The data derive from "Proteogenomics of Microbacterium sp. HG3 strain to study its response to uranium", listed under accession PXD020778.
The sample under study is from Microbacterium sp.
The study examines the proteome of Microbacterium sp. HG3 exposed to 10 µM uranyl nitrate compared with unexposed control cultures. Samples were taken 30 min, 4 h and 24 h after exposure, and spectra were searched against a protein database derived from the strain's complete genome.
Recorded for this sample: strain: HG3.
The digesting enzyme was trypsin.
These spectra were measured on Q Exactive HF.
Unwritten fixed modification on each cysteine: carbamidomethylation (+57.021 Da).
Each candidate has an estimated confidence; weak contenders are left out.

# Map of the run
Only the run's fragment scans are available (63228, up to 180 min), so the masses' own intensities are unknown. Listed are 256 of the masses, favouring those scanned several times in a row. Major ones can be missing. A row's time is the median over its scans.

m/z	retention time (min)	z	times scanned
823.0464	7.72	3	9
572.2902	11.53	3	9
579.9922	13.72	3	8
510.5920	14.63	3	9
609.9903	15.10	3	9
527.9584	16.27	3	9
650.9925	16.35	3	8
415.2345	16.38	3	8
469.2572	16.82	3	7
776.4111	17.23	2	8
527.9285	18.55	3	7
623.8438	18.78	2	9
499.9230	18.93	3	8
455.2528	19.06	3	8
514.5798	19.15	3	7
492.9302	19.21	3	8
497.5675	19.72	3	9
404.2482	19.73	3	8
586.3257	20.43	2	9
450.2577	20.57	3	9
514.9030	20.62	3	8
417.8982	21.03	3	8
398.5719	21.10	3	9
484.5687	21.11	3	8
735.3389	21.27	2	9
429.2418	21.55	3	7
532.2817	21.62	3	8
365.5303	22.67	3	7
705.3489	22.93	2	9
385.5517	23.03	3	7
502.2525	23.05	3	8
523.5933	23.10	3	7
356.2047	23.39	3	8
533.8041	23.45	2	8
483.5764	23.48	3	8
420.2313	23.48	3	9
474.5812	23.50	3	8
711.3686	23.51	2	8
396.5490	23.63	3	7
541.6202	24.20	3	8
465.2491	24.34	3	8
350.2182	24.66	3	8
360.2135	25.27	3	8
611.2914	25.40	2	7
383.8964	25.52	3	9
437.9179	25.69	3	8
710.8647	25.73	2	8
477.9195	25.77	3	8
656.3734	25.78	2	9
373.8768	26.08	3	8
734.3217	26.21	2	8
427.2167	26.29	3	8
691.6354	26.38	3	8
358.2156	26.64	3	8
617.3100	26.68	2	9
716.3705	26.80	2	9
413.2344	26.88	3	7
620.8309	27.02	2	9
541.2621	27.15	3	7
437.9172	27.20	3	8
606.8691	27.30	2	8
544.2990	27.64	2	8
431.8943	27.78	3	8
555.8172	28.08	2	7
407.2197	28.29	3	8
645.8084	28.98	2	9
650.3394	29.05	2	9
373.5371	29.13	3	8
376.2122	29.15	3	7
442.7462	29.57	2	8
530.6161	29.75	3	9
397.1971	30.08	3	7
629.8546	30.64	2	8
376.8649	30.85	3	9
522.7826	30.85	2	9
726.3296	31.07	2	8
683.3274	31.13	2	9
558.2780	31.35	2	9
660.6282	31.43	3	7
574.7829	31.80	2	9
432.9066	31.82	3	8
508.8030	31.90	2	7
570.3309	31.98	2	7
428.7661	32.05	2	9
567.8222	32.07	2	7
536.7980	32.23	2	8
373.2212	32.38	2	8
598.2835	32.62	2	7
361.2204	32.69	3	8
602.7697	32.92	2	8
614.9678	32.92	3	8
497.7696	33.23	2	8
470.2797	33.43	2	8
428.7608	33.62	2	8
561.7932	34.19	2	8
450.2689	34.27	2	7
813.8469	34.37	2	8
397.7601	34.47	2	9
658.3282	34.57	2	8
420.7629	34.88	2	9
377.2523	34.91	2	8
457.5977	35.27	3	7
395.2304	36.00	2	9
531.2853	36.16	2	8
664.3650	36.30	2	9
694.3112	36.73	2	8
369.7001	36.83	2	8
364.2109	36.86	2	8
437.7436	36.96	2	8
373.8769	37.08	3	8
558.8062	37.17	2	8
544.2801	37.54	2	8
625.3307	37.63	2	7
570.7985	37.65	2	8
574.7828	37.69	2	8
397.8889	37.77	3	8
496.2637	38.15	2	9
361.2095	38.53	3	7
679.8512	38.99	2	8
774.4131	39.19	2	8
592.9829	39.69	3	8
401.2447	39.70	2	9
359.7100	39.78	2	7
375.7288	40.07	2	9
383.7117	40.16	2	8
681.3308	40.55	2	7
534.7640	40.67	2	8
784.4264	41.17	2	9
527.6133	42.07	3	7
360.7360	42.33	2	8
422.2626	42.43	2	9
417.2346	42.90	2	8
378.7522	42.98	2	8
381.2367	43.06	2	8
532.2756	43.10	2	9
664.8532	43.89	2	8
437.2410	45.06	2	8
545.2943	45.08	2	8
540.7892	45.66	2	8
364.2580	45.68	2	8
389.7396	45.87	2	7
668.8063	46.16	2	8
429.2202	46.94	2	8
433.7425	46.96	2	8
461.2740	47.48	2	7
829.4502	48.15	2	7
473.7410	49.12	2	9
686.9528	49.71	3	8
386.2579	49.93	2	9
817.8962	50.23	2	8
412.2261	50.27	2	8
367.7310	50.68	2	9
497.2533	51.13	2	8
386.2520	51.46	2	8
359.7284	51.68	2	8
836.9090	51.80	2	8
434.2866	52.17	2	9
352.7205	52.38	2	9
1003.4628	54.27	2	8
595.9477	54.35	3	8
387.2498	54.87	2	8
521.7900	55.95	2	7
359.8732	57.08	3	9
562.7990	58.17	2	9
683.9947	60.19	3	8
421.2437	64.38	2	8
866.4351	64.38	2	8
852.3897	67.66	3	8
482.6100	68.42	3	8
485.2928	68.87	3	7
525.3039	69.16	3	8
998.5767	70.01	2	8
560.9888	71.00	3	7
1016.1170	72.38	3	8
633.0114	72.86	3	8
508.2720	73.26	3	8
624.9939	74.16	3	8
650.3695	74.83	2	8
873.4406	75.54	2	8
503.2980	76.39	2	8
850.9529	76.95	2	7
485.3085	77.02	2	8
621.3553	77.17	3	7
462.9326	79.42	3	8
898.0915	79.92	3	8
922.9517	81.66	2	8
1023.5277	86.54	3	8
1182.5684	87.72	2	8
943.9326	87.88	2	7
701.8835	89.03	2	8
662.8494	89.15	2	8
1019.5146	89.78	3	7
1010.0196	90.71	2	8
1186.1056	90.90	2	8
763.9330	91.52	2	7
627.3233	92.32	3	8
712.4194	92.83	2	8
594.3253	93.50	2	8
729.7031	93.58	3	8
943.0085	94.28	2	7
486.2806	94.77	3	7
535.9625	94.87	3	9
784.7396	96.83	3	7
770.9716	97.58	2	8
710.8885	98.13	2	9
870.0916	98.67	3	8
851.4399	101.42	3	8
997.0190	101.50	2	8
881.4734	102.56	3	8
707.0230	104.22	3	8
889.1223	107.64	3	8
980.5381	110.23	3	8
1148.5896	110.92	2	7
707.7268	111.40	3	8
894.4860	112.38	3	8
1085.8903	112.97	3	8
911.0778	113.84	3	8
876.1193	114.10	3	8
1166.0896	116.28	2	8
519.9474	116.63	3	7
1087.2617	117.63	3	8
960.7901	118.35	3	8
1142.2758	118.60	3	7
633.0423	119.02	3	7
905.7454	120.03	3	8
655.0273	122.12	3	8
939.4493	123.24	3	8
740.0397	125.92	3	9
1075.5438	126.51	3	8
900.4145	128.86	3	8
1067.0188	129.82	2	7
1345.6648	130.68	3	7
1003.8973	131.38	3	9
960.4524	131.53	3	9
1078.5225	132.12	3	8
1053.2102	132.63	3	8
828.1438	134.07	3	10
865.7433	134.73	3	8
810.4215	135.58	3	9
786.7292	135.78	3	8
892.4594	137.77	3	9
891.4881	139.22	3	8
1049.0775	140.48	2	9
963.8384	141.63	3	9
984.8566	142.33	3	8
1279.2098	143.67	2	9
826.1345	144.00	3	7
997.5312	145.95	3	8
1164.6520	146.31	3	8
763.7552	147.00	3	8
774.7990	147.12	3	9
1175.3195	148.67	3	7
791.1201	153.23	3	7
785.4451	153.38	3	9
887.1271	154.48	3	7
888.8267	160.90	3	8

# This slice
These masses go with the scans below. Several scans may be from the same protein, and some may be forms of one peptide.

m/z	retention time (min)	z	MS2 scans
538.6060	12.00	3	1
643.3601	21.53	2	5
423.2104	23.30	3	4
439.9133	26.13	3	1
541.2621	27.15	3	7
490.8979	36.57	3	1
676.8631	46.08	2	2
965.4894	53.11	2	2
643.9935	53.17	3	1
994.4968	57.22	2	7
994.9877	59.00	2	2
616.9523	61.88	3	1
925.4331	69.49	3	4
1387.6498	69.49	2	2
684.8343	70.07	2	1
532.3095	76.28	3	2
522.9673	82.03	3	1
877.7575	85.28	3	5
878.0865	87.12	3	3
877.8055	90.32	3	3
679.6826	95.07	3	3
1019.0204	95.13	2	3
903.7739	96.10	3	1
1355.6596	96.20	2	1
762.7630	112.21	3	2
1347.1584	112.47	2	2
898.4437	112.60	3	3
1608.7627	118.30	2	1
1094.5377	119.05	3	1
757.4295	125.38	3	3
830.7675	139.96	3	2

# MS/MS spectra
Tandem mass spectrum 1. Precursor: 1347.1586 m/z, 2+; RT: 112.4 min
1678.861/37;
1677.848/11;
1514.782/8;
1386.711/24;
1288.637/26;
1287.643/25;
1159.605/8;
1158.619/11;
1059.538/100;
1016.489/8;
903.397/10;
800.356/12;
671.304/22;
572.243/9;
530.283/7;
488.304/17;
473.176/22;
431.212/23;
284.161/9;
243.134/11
Proposed peptide: STLEVEDEIYQVEVPMEDVVEIK
ID confidence: probable
Peak annotations: 1059.538 [y9] | 1288.637 [y11 13C] | 1287.643 [y11] | 1386.711 [y12] | 431.212 [b4] | 671.304 [int(PMEDVV)] | 488.304 [y4] | 1677.848 [y14] | 1158.619 [y10] | 243.134 [int(LE)] | 903.397 [b8] | 572.243 [int(PMEDV)] | 284.161 [b3-18] | 1016.489 [b9] | 1514.782 [y13] | 530.283 [b5]

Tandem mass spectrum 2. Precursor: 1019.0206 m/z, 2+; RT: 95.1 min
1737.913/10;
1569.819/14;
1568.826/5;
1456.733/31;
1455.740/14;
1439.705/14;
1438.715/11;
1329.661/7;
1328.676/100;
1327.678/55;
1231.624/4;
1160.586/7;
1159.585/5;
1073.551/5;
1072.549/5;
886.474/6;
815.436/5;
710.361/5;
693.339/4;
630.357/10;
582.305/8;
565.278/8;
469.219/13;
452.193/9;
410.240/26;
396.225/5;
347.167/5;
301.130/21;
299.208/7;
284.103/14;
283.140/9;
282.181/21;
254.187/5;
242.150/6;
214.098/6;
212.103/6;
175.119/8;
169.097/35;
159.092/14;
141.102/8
Proposed peptide: WNPAIQPASWAANGLLGDR
ID confidence: confident
Peak annotations: 1327.678 [y13] | 169.097 [int(PA)] | 410.240 [int(PAIQ)] | 282.181 [int(PAI)] | 301.130 [b2] | 1455.740 [y14] | 284.103 [b2-17] | 159.092 [immonium W] | 469.219 [b4] | 1438.715 [y14-17] | 630.357 [y6] | 452.193 [b4-17] | 283.140 [int(NPA)] | 175.119 [y1] | 565.278 [b5-17] | 141.102 [int(PA-28)] | 582.305 [b5] | 1160.586 [y11 13C] | 886.474 [y9] | 212.103 [int(NP)] | 242.150 [int(IQ)] | 1568.826 [y15] | 1159.585 [y11] | 347.167 [y3] | 1073.551 [y10 13C] | 396.225 [int(NPAI)] | 710.361 [b6] | 815.436 [y8] | 1072.549 [y10] | 693.339 [b6-17]

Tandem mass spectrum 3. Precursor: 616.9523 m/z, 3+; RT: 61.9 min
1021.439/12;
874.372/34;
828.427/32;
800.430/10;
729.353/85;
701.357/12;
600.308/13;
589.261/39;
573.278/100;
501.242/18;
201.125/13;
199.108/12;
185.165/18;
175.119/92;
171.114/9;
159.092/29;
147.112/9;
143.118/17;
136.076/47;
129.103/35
Proposed peptide: RTGGEVEVFGEDPWDR
ID confidence: probable
Peak annotations: 573.278 [y4] | 175.119 [y1] | 729.353 [b7] | 874.372 [y7] | 828.427 [b8] | 159.092 [immonium W] | 501.242 [b5] | 600.308 [b6] | 701.357 [a7] | 1021.439 [y8] | 800.430 [a8]

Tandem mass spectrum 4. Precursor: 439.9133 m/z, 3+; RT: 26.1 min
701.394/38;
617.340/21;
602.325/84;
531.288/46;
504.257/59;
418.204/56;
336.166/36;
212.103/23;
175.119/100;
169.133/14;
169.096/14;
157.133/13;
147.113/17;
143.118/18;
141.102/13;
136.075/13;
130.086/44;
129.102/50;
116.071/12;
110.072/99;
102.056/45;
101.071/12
Proposed peptide: PTHPAIVALQDR
ID confidence: confident
Peak annotations: 175.119 [y1] | 110.072 [immonium H] | 602.325 [y5] | 504.257 [b5] | 418.204 [y3] | 531.288 [y4] | 701.394 [y6] | 336.166 [b3] | 617.340 [b6] | 169.096 [int(PA)] | 141.102 [int(PA-28)] | 101.071 [immonium Q]

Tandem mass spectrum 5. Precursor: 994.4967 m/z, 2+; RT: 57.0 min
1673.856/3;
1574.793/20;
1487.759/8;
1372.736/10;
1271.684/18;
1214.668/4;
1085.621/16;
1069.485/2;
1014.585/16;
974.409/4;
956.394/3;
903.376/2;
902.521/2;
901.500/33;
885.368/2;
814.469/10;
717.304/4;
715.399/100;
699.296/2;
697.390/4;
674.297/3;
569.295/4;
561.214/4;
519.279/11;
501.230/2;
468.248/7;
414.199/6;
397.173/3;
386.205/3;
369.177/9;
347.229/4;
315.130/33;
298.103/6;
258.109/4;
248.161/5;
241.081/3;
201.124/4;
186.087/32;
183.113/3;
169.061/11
Proposed peptide: GQEVSDTGEAISVPVGDVTK
ID confidence: confident
Peak annotations: 715.399 [y7] | 315.130 [b3] | 901.500 [y9] | 186.087 [b2] | 1574.793 [y16] | 1271.684 [y13] | 1085.621 [y11] | 1014.585 [y10] | 169.061 [b2-17] | 519.279 [y5] | 1372.736 [y14] | 814.469 [y8] | 369.177 [int(PVGD)] | 1487.759 [y15] | 468.248 [int(PVGDV)] | 298.103 [b3-17] | 414.199 [b4] | 248.161 [y2] | 1214.668 [y12] | 347.229 [y3] | 697.390 [y7-18] | 974.409 [b10] | 201.124 [int(IS)] | 569.295 [int(PVGDVT)] | 717.304 [b7] | 258.109 [int(QE)] | 1673.856 [y17] | 397.173 [b4-17] | 386.205 [a4] | 956.394 [b10-18] | 183.113 [int(IS-18)] | 699.296 [b7-18] | 903.376 [b9] | 501.230 [b5] | 1069.485 [b11-18]

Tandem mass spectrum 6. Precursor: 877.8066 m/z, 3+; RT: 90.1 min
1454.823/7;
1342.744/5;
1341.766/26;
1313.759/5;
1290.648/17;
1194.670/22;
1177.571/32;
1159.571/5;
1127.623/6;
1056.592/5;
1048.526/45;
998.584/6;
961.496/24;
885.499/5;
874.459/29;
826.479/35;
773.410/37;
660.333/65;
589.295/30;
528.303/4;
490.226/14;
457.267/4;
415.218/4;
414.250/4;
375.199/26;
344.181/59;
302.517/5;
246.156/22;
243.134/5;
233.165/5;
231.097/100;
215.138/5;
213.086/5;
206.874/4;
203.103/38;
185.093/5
Proposed peptide: TELLAAARPGTLFIESSTIAVDEAR
ID confidence: confident
From: 3-hydroxyisobutyrate dehydrogenase (mmsB, A0ACD4B4L6, Microbacterium maritypicum)
Peak annotations: 231.097 [b2] | 660.333 [y6] | 344.181 [b3] | 1048.526 [y10] | 203.103 [a2] | 773.410 [y7] | 826.479 [b8] | 1177.571 [y11] | 589.295 [y5] | 874.459 [y8] | 375.199 [y3] | 1341.766 [b13] | 961.496 [y9] | 246.156 [y2] | 1290.648 [y12] | 490.226 [y4] | 1454.823 [b14] | 1159.571 [y11-18] | 213.086 [b2-18] | 1313.759 [a13] | 243.134 [int(EL)] | 215.138 [int(TL)] | 457.267 [b4] | 528.303 [b5]

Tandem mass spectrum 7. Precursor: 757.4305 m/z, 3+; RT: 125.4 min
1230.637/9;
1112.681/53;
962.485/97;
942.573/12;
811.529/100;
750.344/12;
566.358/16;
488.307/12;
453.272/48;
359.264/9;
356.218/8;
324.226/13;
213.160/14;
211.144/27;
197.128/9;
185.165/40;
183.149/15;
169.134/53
Proposed peptide: LVGFHFFNPVAVMPLIEIVK
ID confidence: probable
From: 3-hydroxyacyl-CoA dehydrogenase (MLI01_19590, A0A4Y4B9V7, Microbacterium maritypicum)
Peak annotations: 811.529 [y7] | 962.485 [b8] | 169.134 [int(PV-28)] | 1112.681 [y10] | 453.272 [int(PLIE)] | 185.165 [a2] | 211.144 [int(PL)] | 566.358 [int(PLIEI)] | 183.149 [int(PL-28)] | 213.160 [b2] | 324.226 [int(PLI)] | 942.573 [y8] | 488.307 [y4] | 359.264 [y3] | 197.128 [int(PV)] | 356.218 [int(LIE)]

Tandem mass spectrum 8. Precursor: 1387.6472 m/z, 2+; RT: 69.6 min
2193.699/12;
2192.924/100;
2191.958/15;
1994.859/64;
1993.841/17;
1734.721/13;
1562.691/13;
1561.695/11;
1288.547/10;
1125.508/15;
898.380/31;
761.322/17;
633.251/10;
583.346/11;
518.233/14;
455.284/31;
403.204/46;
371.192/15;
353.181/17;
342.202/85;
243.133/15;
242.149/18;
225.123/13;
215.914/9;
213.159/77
Proposed peptide: VIELQPTPYGDCLYNLHQDDNNR
ID confidence: confident
From: Uncharacterized protein (F6W70_09220, A0A4Y4B7N7, Microbacterium maritypicum)
Peak annotations: 342.202 [b3] | 213.159 [b2] | 403.204 [y3] | 898.380 [y7] | 455.284 [b4] | 242.149 [int(LQ)] | 1993.841 [y16] | 761.322 [y6] | 353.181 [int(ELQ-18)] | 2191.958 [y18] | 371.192 [int(ELQ)] | 1125.508 [y9] | 243.133 [int(IE)] | 518.233 [y4] | 225.123 [int(IE-18)] | 1562.691 [y12 13C] | 1561.695 [y12] | 583.346 [b5] | 633.251 [y5] | 1288.547 [y10]

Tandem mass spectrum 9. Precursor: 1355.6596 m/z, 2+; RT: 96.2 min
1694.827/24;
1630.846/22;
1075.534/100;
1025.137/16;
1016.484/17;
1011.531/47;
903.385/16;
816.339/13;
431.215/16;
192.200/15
Proposed peptide: STLEVEDEIYQVEVPM(+15.99)EDVVEIK as its M+1 isotope
ID confidence: possible
Also possible: STLEVEDEIYQ(+0.98)VEVPM(+15.99)EDVVEIK, unlikely
Either deamidation, or the instrument picked a heavier isotope.
Peak annotations for the leading candidate: 1075.534 [y9] | 1011.531 [y9-64] | 1016.484 [b9] | 431.215 [b4] | 903.385 [b8]

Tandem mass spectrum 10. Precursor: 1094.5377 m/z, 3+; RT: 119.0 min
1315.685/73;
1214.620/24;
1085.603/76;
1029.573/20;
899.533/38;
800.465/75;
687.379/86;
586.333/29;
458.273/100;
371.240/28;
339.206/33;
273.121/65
Proposed peptide: SATVTN(+0.98)YDEIDFSPIQALTEGEVITQSPVR
ID confidence: possible
Also possible: SATVTNYDEIDFSPIQ(+0.98)ALTEGEVITQSPVR, unlikely; SATVTNYDEIDFSPIQALTEGEVITQSPVR as its M+1 isotope, unlikely
Either deamidation, or the instrument picked a heavier isotope.
From: 3-hydroxyacyl-CoA dehydrogenase (MLI01_19590, A0A4Y4B9V7, Microbacterium maritypicum)
Peak annotations for the leading candidate: 458.273 [y4] | 687.379 [y6] | 1085.603 [y10] | 800.465 [y7] | 1315.685 [y12] | 899.533 [y8] | 586.333 [y5] | 371.240 [y3]

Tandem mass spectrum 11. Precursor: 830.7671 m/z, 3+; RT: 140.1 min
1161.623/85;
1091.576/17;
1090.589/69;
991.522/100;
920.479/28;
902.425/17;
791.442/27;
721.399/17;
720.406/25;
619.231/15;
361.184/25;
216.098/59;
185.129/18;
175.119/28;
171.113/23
Proposed peptide: VCNNMVLAVSQIAVAEAFVLGER
ID confidence: probable
From: 3-hydroxyisobutyrate dehydrogenase (mmsB, A0ACD4B4L6, Microbacterium maritypicum)
Peak annotations: 991.522 [y9] | 1161.623 [y11] | 1090.589 [y10] | 216.098 [int(SQ)] | 920.479 [y8] | 175.119 [y1] | 791.442 [y7] | 720.406 [y6] | 361.184 [y3] | 171.113 [int(AV)] | 185.129 [int(LA)] | 902.425 [b8] | 619.231 [b5]

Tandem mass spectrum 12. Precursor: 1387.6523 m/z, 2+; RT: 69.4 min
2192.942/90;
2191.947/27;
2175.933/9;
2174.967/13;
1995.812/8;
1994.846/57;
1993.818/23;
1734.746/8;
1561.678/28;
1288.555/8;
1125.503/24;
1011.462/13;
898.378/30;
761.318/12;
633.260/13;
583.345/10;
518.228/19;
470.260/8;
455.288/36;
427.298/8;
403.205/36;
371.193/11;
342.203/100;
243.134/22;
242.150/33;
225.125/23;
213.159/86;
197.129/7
Same precursor as scan 8 and at about the same time. Shared peaks include scan 8's y3, y4, y5, y6, y7, y9, y12 and y18.
Proposed peptide: VIELQPTPYGDCLYNLHQDDNNR
ID confidence: confident
From: Uncharacterized protein (F6W70_09220, A0A4Y4B7N7, Microbacterium maritypicum)
Peak annotations: 342.203 [b3] | 213.159 [b2] | 403.205 [y3] | 455.288 [b4] | 242.150 [int(LQ)] | 898.378 [y7] | 1561.678 [y12] | 2191.947 [y18] | 1125.503 [y9] | 225.125 [int(IE-18)] | 243.134 [int(IE)] | 518.228 [y4] | 1011.462 [y8] | 633.260 [y5] | 761.318 [y6] | 371.193 [int(ELQ)] | 583.345 [b5]

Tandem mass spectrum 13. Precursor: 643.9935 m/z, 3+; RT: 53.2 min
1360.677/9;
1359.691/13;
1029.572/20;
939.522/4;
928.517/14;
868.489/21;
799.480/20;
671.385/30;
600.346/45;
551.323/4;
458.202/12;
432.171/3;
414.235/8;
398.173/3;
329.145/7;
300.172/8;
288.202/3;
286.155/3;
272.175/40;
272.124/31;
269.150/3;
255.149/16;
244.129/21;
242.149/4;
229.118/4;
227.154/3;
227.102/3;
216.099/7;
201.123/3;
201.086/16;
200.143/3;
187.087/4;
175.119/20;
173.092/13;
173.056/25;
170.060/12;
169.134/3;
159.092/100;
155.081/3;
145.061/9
Proposed peptide: DGVWIDSQTEKAPNLTR
ID confidence: confident
From: Uncharacterized protein (F6W70_09220, A0A4Y4B7N7, Microbacterium maritypicum)
Peak annotations: 159.092 [immonium W] | 600.346 [y5] | 272.175 [int(WI-28)] | 272.124 [b3] | 671.385 [y6] | 173.056 [b2] | 244.129 [a3] | 799.480 [y7] | 175.119 [y1] | 1029.572 [y9] | 928.517 [y8] | 1359.691 [y12] | 458.202 [b4] | 145.061 [a2] | 300.172 [int(WI)] | 216.099 [int(SQ)] | 229.118 [int(ID)] | 286.155 [int(VW)] | 432.171 [int(DSQT)] | 201.123 [int(ID-28)]

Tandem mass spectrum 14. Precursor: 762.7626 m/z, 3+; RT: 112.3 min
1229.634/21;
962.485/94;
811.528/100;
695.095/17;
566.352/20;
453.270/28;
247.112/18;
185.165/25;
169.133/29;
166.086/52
Proposed peptide: LVGFHFFNPVAVM(+15.99)PLIEIVK
ID confidence: possible
From: 3-hydroxyacyl-CoA dehydrogenase (MLI01_19590, A0A4Y4B9V7, Microbacterium maritypicum), if the peptide is right
Peak annotations: 811.528 [y7] | 962.485 [b8] | 453.270 [int(PLIE)] | 185.165 [a2] | 1229.634 [b11] | 566.352 [int(PLIEI)] | 247.112 [int(VM(+15.99))]

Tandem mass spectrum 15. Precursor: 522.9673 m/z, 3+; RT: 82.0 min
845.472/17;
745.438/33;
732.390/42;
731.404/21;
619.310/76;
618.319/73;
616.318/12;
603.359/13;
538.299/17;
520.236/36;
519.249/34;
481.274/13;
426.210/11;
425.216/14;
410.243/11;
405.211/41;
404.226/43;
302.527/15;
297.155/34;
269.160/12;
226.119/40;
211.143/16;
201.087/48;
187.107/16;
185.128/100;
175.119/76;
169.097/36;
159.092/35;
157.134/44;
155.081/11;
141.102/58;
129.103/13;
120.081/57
Proposed peptide: IALPAGAQLIVDTQ(+0.98)R
ID confidence: likely
Also possible: LALPAGAQLIVDTQ(+0.98)R, unlikely
The sequence fits with Ile and with Leu.
From: Uncharacterized protein (F6W70_09220, A0A4Y4B7N7, Microbacterium maritypicum)
Peak annotations for the leading candidate: 185.128 [b2] | 619.310 [y5] | 175.119 [y1] | 157.134 [a2] | 732.390 [y6] | 405.211 [y3] | 226.119 [int(PAG)] | 520.236 [y4] | 297.155 [int(PAGA)] | 538.299 [int(PAGAQL)] | 845.472 [y7] | 425.216 [int(PAGAQ)]

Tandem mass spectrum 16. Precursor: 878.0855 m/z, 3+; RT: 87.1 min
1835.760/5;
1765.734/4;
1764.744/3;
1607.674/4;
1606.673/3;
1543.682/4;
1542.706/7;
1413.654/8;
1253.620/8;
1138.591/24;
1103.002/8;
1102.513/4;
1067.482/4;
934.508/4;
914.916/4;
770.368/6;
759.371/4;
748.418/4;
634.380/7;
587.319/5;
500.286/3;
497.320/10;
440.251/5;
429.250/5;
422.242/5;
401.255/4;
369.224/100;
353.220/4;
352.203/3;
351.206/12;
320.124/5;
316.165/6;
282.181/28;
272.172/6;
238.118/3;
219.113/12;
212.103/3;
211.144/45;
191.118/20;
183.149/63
Proposed peptide: FAPLASAFGDIECN(+0.98)GFWNHKPPR
ID confidence: confident
From: Uncharacterized protein (F6W70_09220, A0A4Y4B7N7, Microbacterium maritypicum)
Peak annotations: 369.224 [y3] | 183.149 [int(PL-28)] | 211.144 [int(PL)] | 282.181 [int(APL)] | 1138.591 [y9] | 191.118 [a2] | 219.113 [b2] | 497.320 [y4] | 1413.654 [y11] | 1253.620 [y10] | 634.380 [y5] | 1542.706 [y12] | 316.165 [b3] | 272.172 [y2] | 440.251 [int(PLASA)] | 320.124 [int(FGD)] | 429.250 [b4] | 587.319 [b6] | 401.255 [a4] | 934.508 [y7] | 1102.513 [y19^2+] | 748.418 [y6] | 353.220 [int(APLA)] | 500.286 [b5] | 352.203 [y3-17]

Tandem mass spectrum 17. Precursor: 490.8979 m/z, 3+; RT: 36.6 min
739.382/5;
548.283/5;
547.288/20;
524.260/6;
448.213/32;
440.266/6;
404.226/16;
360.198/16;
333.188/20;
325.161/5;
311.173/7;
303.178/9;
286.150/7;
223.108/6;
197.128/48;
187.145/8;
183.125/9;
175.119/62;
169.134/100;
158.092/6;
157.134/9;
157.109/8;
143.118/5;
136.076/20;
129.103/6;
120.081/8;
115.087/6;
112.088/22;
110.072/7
Proposed peptide: no confident match

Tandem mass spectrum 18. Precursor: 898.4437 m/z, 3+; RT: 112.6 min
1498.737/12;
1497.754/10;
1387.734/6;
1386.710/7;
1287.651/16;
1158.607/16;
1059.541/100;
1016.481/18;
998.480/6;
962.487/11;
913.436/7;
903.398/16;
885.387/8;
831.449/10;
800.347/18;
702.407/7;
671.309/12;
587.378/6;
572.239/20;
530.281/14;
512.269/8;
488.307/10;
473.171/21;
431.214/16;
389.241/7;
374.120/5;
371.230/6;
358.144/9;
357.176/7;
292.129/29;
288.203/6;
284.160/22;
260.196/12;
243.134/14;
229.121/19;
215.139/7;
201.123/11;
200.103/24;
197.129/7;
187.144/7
The same neutral mass as scan 1, in a different charge state and at about the same time. Shared peaks include that scan's b5, b8, b9, y4, y9, y10, y11 and y12.
Proposed peptide: STLEVEDEIYQVEVPMEDVVEIK
ID confidence: confident
Peak annotations: 1059.541 [y9] | 292.129 [int(YQ)] | 284.160 [b3-18] | 473.171 [int(PMED)] | 572.239 [int(PMEDV)] | 229.121 [int(EV)] | 1016.481 [b9] | 903.398 [b8] | 431.214 [b4] | 1158.607 [y10] | 1287.651 [y11] | 530.281 [b5] | 243.134 [int(LE)] | 671.309 [int(PMEDVV)] | 260.196 [y2] | 201.123 [int(EV-28)] | 962.487 [y8] | 1497.754 [y13-17] | 488.307 [y4] | 831.449 [y7] | 358.144 [int(PME)] | 885.387 [b8-18] | 512.269 [b5-18] | 187.144 [int(TL-28)] | 389.241 [y3] | 357.176 [int(QVE)] | 215.139 [int(TL)] | 1386.710 [y12] | 197.129 [int(VP)] | 702.407 [y6] | 998.480 [b9-18] | 587.378 [y5] | 371.230 [y3-18] | 374.120 [int(EDE)]

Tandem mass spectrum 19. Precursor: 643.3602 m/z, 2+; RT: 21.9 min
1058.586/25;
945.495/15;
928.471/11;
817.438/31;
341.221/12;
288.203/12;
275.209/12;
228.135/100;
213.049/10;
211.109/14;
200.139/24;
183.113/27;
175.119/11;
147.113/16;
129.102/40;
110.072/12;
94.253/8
Proposed peptide: LNLQDQADLKK
ID confidence: confident
From: DsbA family protein (NMQ05_14485, A0ACD4B497, Microbacterium maritypicum)
Peak annotations: 228.135 [b2] | 129.102 [y1-18] | 817.438 [y7] | 1058.586 [y9] | 200.139 [a2] | 147.113 [y1] | 945.495 [y8] | 211.109 [b2-17] | 275.209 [y2] | 341.221 [b3] | 928.471 [y8-17]

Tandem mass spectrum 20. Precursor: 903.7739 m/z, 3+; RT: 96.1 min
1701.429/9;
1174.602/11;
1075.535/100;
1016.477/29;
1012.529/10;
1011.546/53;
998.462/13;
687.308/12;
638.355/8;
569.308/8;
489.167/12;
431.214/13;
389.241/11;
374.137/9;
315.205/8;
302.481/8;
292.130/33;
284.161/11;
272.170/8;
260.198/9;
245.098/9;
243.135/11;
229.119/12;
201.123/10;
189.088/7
Against scan 18, this peptide measures about 15.99 Da heavier. Shared peaks include that scan's b4, b9, y2 and y3. Shifted by that mass: scan 18's y9 to 1075.535, y10 to 1174.602.
Proposed peptide: STLEVEDEIYQVEVPM(+15.99)EDVVEIK
ID confidence: probable
Peak annotations: 1075.535 [y9] | 292.130 [int(YQ)] | 1016.477 [b9] | 431.214 [b4] | 998.462 [b9-18] | 229.119 [int(EV)] | 687.308 [int(PM(+15.99)EDVV)] | 489.167 [int(PM(+15.99)ED)] | 1174.602 [y10] | 389.241 [y3] | 284.161 [b3-18] | 243.135 [int(LE)] | 201.123 [int(EV-28)] | 245.098 [int(PM(+15.99))] | 374.137 [int(PM(+15.99)E)] | 260.198 [y2] | 189.088 [b2]

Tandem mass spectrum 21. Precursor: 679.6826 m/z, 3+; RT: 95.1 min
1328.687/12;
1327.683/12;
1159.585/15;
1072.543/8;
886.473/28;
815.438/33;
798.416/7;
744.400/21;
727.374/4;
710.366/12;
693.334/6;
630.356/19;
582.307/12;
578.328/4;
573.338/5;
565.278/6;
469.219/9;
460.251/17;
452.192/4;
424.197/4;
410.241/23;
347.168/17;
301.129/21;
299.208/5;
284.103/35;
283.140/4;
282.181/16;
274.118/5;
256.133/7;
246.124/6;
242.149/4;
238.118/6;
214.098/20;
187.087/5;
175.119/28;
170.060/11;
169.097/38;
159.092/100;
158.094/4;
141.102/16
The same neutral mass as scan 2, in a different charge state and at about the same time. The peaks in common include that scan's b6, y1, y3, y6, y8, y9, y11 and y13.
Proposed peptide: WNPAIQPASWAANGLLGDR
ID confidence: confident
Peak annotations: 159.092 [immonium W] | 169.097 [int(PA)] | 284.103 [b2-17] | 815.438 [y8] | 175.119 [y1] | 886.473 [y9] | 410.241 [int(PAIQ)] | 301.129 [b2] | 744.400 [y7] | 630.356 [y6] | 460.251 [y4] | 347.168 [y3] | 141.102 [int(PA-28)] | 282.181 [int(PAI)] | 1159.585 [y11] | 710.366 [b6] | 1328.687 [y13 13C] | 1327.683 [y13] | 582.307 [b5] | 469.219 [b4] | 798.416 [y8-17] | 246.124 [int(SW-28)] | 565.278 [b5-17] | 693.334 [b6-17] | 274.118 [int(SW)] | 573.338 [y5] | 452.192 [b4-17] | 283.140 [int(NPA)] | 242.149 [int(IQ)] | 158.094 [y1-17] | 727.374 [y7-17] | 578.328 [int(PAIQPA)]

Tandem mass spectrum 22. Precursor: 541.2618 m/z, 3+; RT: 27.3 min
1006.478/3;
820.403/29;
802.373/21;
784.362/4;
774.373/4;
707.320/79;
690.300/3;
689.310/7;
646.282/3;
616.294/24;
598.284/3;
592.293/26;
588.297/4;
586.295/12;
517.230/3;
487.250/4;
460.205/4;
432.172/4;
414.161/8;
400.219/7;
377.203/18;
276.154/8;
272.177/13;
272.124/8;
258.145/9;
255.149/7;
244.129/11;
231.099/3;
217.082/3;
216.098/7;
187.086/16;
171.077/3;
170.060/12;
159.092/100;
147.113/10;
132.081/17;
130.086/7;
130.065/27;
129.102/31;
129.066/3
Proposed peptide: TDKDGVWIDSQTEK
ID confidence: confident
From: Uncharacterized protein (F6W70_09220, A0A4Y4B7N7, Microbacterium maritypicum)
Peak annotations: 159.092 [immonium W] | 707.320 [y6] | 129.102 [y1-18] | 820.403 [y7] | 592.293 [y5] | 616.294 [b6] | 802.373 [b7] | 377.203 [y3] | 244.129 [y4-18^2+] | 147.113 [y1] | 258.145 [y2-18] | 276.154 [y2] | 272.124 [int(DGV)] | 400.219 [int(KDGV)] | 216.098 [int(SQ)] | 689.310 [y6-18] | 130.086 [y1-17] | 460.205 [b4] | 784.362 [b7-18] | 432.172 [int(DSQT)] | 487.250 [y4-18] | 588.297 [a6] | 774.373 [a7] | 517.230 [b5] | 1006.478 [y8] | 598.284 [b6-18] | 690.300 [y6-17] | 231.099 [int(TE)] | 217.082 [b2]

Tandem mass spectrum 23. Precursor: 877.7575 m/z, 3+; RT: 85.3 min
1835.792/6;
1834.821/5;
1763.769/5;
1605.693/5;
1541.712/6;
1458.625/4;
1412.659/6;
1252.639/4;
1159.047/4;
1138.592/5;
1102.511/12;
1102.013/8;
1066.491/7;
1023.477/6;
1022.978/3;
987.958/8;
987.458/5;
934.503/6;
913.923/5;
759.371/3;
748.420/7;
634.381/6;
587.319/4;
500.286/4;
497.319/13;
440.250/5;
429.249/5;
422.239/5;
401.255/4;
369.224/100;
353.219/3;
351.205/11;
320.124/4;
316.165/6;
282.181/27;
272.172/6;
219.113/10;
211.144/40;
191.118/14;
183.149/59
Against scan 16, the neutral mass is about 0.98 Da lighter. The peaks in common include that scan's b6, y2, y3, y4, y5, y6, y7 and y9. Moved by the same mass, divided by the ion's charge: that scan's y10 to 1252.639, y11 to 1412.659, y12 to 1541.712, y19^2+ to 1102.013.
Proposed peptide: FAPLASAFGDIECNGFWNHKPPR
ID confidence: confident
From: Uncharacterized protein (F6W70_09220, A0A4Y4B7N7, Microbacterium maritypicum)
Peak annotations: 369.224 [y3] | 183.149 [int(PL-28)] | 211.144 [int(PL)] | 282.181 [int(APL)] | 191.118 [a2] | 497.319 [y4] | 1102.511 [y19^2+ 13C] | 219.113 [b2] | 1102.013 [y19^2+] | 987.958 [y16^2+ 13C] | 748.420 [y6] | 1066.491 [y18^2+] | 316.165 [b3] | 634.381 [y5] | 934.503 [y7] | 1412.659 [y11] | 1541.712 [y12] | 1023.477 [y17^2+ 13C] | 272.172 [y2] | 987.458 [y16^2+] | 440.250 [int(PLASA)] | 1138.592 [y9] | 913.923 [y15^2+] | 429.249 [b4] | 320.124 [int(FGD)] | 401.255 [a4] | 1252.639 [y10] | 500.286 [b5] | 587.319 [b6] | 1022.978 [y17^2+] | 353.219 [int(APLA)]

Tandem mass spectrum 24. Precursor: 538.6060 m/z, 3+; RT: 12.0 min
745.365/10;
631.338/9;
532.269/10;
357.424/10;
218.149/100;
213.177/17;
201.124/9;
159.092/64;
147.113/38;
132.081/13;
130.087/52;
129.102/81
Proposed peptide: WSDRVTHTVQADAK
ID confidence: probable
Peak annotations: 218.149 [y2] | 129.102 [y1-18] | 159.092 [immonium W] | 130.087 [y1-17] | 147.113 [y1] | 745.365 [b6] | 532.269 [y5] | 631.338 [y6] | 201.124 [y2-17]

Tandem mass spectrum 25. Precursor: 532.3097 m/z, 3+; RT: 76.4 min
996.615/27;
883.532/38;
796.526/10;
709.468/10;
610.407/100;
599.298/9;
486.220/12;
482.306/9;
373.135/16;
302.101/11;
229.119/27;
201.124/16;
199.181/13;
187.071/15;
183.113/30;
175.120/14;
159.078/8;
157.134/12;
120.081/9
Proposed peptide: LDADAILSSVPPLRK
ID confidence: probable
Peak annotations: 610.407 [y5] | 883.532 [y8] | 229.119 [b2] | 996.615 [y9] | 201.124 [a2] | 373.135 [int(DADA)] | 187.071 [int(DA)] | 486.220 [b5] | 709.468 [y6] | 599.298 [b6] | 159.078 [int(DA-28)]

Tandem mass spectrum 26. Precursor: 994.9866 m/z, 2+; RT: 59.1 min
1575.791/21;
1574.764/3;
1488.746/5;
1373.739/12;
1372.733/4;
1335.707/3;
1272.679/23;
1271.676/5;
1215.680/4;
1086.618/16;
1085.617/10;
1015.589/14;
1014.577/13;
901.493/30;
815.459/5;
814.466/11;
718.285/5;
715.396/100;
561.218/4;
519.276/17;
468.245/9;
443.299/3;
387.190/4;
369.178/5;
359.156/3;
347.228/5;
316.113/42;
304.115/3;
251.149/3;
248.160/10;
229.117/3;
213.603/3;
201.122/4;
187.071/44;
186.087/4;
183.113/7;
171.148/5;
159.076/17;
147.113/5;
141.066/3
Against scan 5, this peptide measures about 0.98 Da heavier. Shared peaks include scan 5's y5, y7, y8, y9, y10, y11, y13 and y14. Moved by the same mass: that scan's b2 to 187.071, b3 to 316.113, b7 to 718.285.
Proposed peptide: GQ(+0.98)EVSDTGEAISVPVGDVTK
ID confidence: probable
Peak annotations: 715.396 [y7] | 187.071 [b2] | 316.113 [b3] | 901.493 [y9] | 159.076 [a2] | 519.276 [y5] | 1015.589 [y10 13C] | 1014.577 [y10] | 814.466 [y8] | 1085.617 [y11] | 248.160 [y2] | 468.245 [int(PVGDV)] | 183.113 [int(IS-18)] | 718.285 [b7] | 369.178 [int(PVGD)] | 1271.676 [y13] | 347.228 [y3] | 147.113 [y1] | 201.122 [int(IS)] | 1372.733 [y14] | 304.115 [int(SDT)] | 229.117 [int(EV)] | 359.156 [int(TGEA)]

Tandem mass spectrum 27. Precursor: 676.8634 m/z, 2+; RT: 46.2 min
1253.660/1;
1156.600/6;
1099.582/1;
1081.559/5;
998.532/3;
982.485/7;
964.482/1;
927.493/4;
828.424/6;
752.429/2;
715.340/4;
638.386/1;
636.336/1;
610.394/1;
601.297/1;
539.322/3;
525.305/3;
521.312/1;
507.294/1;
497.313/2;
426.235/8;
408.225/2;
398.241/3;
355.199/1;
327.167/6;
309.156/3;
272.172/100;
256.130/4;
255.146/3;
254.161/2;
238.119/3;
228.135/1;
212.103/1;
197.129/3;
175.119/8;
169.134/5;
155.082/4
Proposed peptide: VPGTAVLNVDDPR
ID confidence: confident
Peak annotations: 272.172 [y2] | 175.119 [y1] | 426.235 [b5] | 828.424 [y7] | 327.167 [int(PGTA)] | 1156.600 [y11] | 169.134 [a2] | 1081.559 [b11] | 927.493 [y8] | 256.130 [int(PGT)] | 715.340 [y6] | 155.082 [int(PG)] | 398.241 [a5] | 255.146 [y2-17] | 998.532 [y9] | 197.129 [b2] | 525.305 [b6] | 238.119 [int(PGT-18)] | 539.322 [int(PGTAVL)] | 408.225 [b5-18] | 752.429 [b8] | 497.313 [a6] | 254.161 [y2-18] | 1099.582 [y10] | 638.386 [b7] | 1253.660 [y12] | 228.135 [int(LN)] | 507.294 [b6-18] | 610.394 [a7] | 355.199 [b4] | 601.297 [y5]

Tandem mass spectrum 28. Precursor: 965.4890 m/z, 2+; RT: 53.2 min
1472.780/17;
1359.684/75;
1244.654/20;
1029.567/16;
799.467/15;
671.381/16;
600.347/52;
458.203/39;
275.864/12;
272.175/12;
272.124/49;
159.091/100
The same neutral mass as scan 13, at another charge and at about the same time. The peaks in common include that scan's b3, b4, y5, y6, y9 and y12.
Proposed peptide: DGVWIDSQTEKAPNLTR
ID confidence: confident
From: Uncharacterized protein (F6W70_09220, A0A4Y4B7N7, Microbacterium maritypicum)
Peak annotations: 159.091 [immonium W] | 1359.684 [y12] | 600.347 [y5] | 272.124 [b3] | 458.203 [b4] | 1244.654 [y11] | 1472.780 [y13] | 1029.567 [y9] | 671.381 [y6]

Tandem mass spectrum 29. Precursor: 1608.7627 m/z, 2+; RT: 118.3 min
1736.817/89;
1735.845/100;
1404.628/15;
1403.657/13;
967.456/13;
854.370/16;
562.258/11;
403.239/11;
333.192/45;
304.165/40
Proposed peptide: GFVVLDSYNQELDPKEWLDIEYNDWK as its M+1 isotope
ID confidence: possible
Also possible: GFVVLDSYN(+0.98)QELDPKEWLDIEYNDWK, unlikely; GFVVLDSYNQ(+0.98)ELDPKEWLDIEYNDWK, unlikely
Either deamidation, or the instrument picked a heavier isotope.
From: Uncharacterized protein (F6W70_09220, A0A4Y4B7N7, Microbacterium maritypicum)
Peak annotations for the leading candidate: 1735.845 [y13] | 333.192 [y2] | 304.165 [b3] | 854.370 [y6] | 967.456 [y7] | 403.239 [b4] | 562.258 [y4]

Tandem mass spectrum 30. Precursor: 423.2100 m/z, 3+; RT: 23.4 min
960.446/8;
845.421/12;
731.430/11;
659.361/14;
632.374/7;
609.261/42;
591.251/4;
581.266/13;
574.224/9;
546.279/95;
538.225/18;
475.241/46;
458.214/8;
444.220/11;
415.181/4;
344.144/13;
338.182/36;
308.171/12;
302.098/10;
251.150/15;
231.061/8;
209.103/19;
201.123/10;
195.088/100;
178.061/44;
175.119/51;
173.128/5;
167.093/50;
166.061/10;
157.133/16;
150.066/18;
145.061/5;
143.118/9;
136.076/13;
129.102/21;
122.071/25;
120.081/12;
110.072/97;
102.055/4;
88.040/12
Proposed peptide: GHLDDAIAHYR
ID confidence: confident
Peak annotations: 195.088 [b2] | 110.072 [immonium H] | 546.279 [y4] | 175.119 [y1] | 167.093 [a2] | 475.241 [y3] | 609.261 [b6] | 338.182 [y2] | 209.103 [int(AH)] | 538.225 [b5] | 251.150 [int(HL)] | 659.361 [y5] | 581.266 [a6] | 344.144 [int(LDD)] | 136.076 [immonium Y] | 845.421 [y7] | 308.171 [b3] | 88.040 [immonium D] | 302.098 [int(DDA)] | 458.214 [y3-17] | 231.061 [int(DD)] | 960.446 [y8] | 591.251 [b6-18] | 415.181 [int(LDDA)]

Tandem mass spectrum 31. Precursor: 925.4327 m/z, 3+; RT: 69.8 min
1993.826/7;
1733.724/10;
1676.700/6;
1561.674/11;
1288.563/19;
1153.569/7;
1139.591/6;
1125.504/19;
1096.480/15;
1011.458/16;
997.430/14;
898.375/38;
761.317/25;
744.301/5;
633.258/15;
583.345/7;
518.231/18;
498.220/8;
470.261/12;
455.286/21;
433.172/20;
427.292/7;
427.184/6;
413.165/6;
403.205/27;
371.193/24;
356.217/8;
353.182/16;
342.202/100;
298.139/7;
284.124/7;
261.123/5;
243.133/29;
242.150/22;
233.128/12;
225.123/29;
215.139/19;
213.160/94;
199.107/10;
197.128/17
Same neutral mass as scan 8, in a different charge state and at about the same time. The peaks in common include that scan's y3, y4, y5, y6, y7, y9, y10 and y12.
Proposed peptide: VIELQPTPYGDCLYNLHQDDNNR
ID confidence: confident
From: Uncharacterized protein (F6W70_09220, A0A4Y4B7N7, Microbacterium maritypicum)
Peak annotations: 342.202 [b3] | 213.160 [b2] | 898.375 [y7] | 225.123 [int(IE-18)] | 243.133 [int(IE)] | 403.205 [y3] | 761.317 [y6] | 371.193 [int(ELQ)] | 242.150 [int(LQ)] | 455.286 [b4] | 433.172 [int(PYGD)] | 215.139 [int(IE-28)] | 1125.504 [y9] | 1288.563 [y10] | 518.231 [y4] | 353.182 [int(ELQ-18)] | 1011.458 [y8] | 1096.480 [y18^2+] | 633.258 [y5] | 997.430 [y16^2+] | 233.128 [int(PY-28)] | 1561.674 [y12] | 199.107 [int(PT)] | 1733.724 [y14] | 356.217 [int(IEL)] | 427.292 [a4] | 583.345 [b5] | 1676.700 [y13] | 261.123 [int(PY)]

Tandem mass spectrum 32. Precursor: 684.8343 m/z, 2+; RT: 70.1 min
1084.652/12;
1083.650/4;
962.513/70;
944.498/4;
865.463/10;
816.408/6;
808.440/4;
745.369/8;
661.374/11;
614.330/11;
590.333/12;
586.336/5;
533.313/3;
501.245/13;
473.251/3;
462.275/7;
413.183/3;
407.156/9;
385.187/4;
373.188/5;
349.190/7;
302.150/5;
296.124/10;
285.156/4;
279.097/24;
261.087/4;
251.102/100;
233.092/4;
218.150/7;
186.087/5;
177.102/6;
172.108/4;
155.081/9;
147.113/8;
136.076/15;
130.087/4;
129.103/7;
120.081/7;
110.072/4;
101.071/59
Proposed peptide: DYQPGFAGALMAK
ID confidence: confident
From: 3-hydroxyisobutyrate dehydrogenase (mmsB, A0ACD4B4L6, Microbacterium maritypicum)
Peak annotations: 251.102 [a2] | 962.513 [y10] | 101.071 [immonium Q] | 279.097 [b2] | 136.076 [immonium Y] | 501.245 [int(PGFAGA)] | 590.333 [y6] | 661.374 [y7] | 865.463 [y9] | 407.156 [b3] | 155.081 [int(PG)] | 147.113 [y1] | 218.150 [y2] | 349.190 [y3] | 120.081 [immonium F] | 462.275 [y4] | 129.103 [y1-18] | 373.188 [int(PGFA)] | 302.150 [int(PGF)] | 261.087 [b2-18] | 808.440 [y8] | 130.087 [y1-17] | 473.251 [y10-17^2+] | 533.313 [y5]

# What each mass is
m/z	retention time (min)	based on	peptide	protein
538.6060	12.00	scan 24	WSDRVTHTVQADAK	-
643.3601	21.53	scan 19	LNLQDQADLKK	DsbA family protein (A0ACD4B497)
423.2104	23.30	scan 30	GHLDDAIAHYR	-
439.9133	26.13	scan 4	PTHPAIVALQDR	-
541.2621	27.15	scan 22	TDKDGVWIDSQTEK	Uncharacterized protein (A0A4Y4B7N7)
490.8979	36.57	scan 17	unknown	-
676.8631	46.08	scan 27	VPGTAVLNVDDPR	-
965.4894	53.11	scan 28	DGVWIDSQTEKAPNLTR	Uncharacterized protein (A0A4Y4B7N7)
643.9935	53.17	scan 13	DGVWIDSQTEKAPNLTR	Uncharacterized protein (A0A4Y4B7N7)
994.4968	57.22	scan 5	GQEVSDTGEAISVPVGDVTK	-
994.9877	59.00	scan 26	GQ(+0.98)EVSDTGEAISVPVGDVTK	-
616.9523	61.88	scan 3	RTGGEVEVFGEDPWDR	-
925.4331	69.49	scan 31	VIELQPTPYGDCLYNLHQDDNNR	Uncharacterized protein (A0A4Y4B7N7)
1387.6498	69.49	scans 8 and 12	VIELQPTPYGDCLYNLHQDDNNR	Uncharacterized protein (A0A4Y4B7N7)
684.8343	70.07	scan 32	DYQPGFAGALMAK	mmsB
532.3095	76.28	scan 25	LDADAILSSVPPLRK	-
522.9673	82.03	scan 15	IALPAGAQLIVDTQ(+0.98)R (I or L uncertain)	Uncharacterized protein (A0A4Y4B7N7)
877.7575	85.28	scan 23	FAPLASAFGDIECNGFWNHKPPR	Uncharacterized protein (A0A4Y4B7N7)
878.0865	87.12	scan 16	FAPLASAFGDIECN(+0.98)GFWNHKPPR	Uncharacterized protein (A0A4Y4B7N7)
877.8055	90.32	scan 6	TELLAAARPGTLFIESSTIAVDEAR	mmsB
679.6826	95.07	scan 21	WNPAIQPASWAANGLLGDR	-
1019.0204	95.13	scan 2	WNPAIQPASWAANGLLGDR	-
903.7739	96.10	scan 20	STLEVEDEIYQVEVPM(+15.99)EDVVEIK	-
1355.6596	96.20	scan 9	STLEVEDEIYQVEVPM(+15.99)EDVVEIK as its M+1 isotope (uncertain)	-
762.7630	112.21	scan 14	LVGFHFFNPVAVM(+15.99)PLIEIVK (uncertain)	3-hydroxyacyl-CoA dehydrogenase (A0A4Y4B9V7), if the peptide is right
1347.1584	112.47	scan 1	STLEVEDEIYQVEVPMEDVVEIK	-
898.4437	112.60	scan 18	STLEVEDEIYQVEVPMEDVVEIK	-
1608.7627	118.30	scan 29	GFVVLDSYNQELDPKEWLDIEYNDWK as its M+1 isotope (uncertain)	Uncharacterized protein (A0A4Y4B7N7)
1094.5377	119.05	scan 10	SATVTN(+0.98)YDEIDFSPIQALTEGEVITQSPVR (uncertain)	3-hydroxyacyl-CoA dehydrogenase (A0A4Y4B9V7)
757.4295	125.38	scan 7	LVGFHFFNPVAVMPLIEIVK	3-hydroxyacyl-CoA dehydrogenase (A0A4Y4B9V7)
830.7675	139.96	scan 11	VCNNMVLAVSQIAVAEAFVLGER	mmsB

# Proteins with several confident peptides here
- Scans 6, 11 and 32: 3 peptides of 3-hydroxyisobutyrate dehydrogenase (mmsB, A0ACD4B4L6, Microbacterium maritypicum). These scans cover residues 83-107, 176-198 and 238-250 of its 301 residues.
- Scans 7 and 10: 2 peptides of 3-hydroxyacyl-CoA dehydrogenase (MLI01_19590, A0A4Y4B9V7, Microbacterium maritypicum). These scans cover residues 2-31 and 479-498 of its 718 residues. Scan 14 may belong here too.
- Scans 8, 12, 13, 15, 16, 22, 23, 28, 29 and 31: 6 peptides of Uncharacterized protein (F6W70_09220, A0A4Y4B7N7, Microbacterium maritypicum). These scans cover residues 13-38, 45-87, 101-123 and 162-176 of its 257 residues.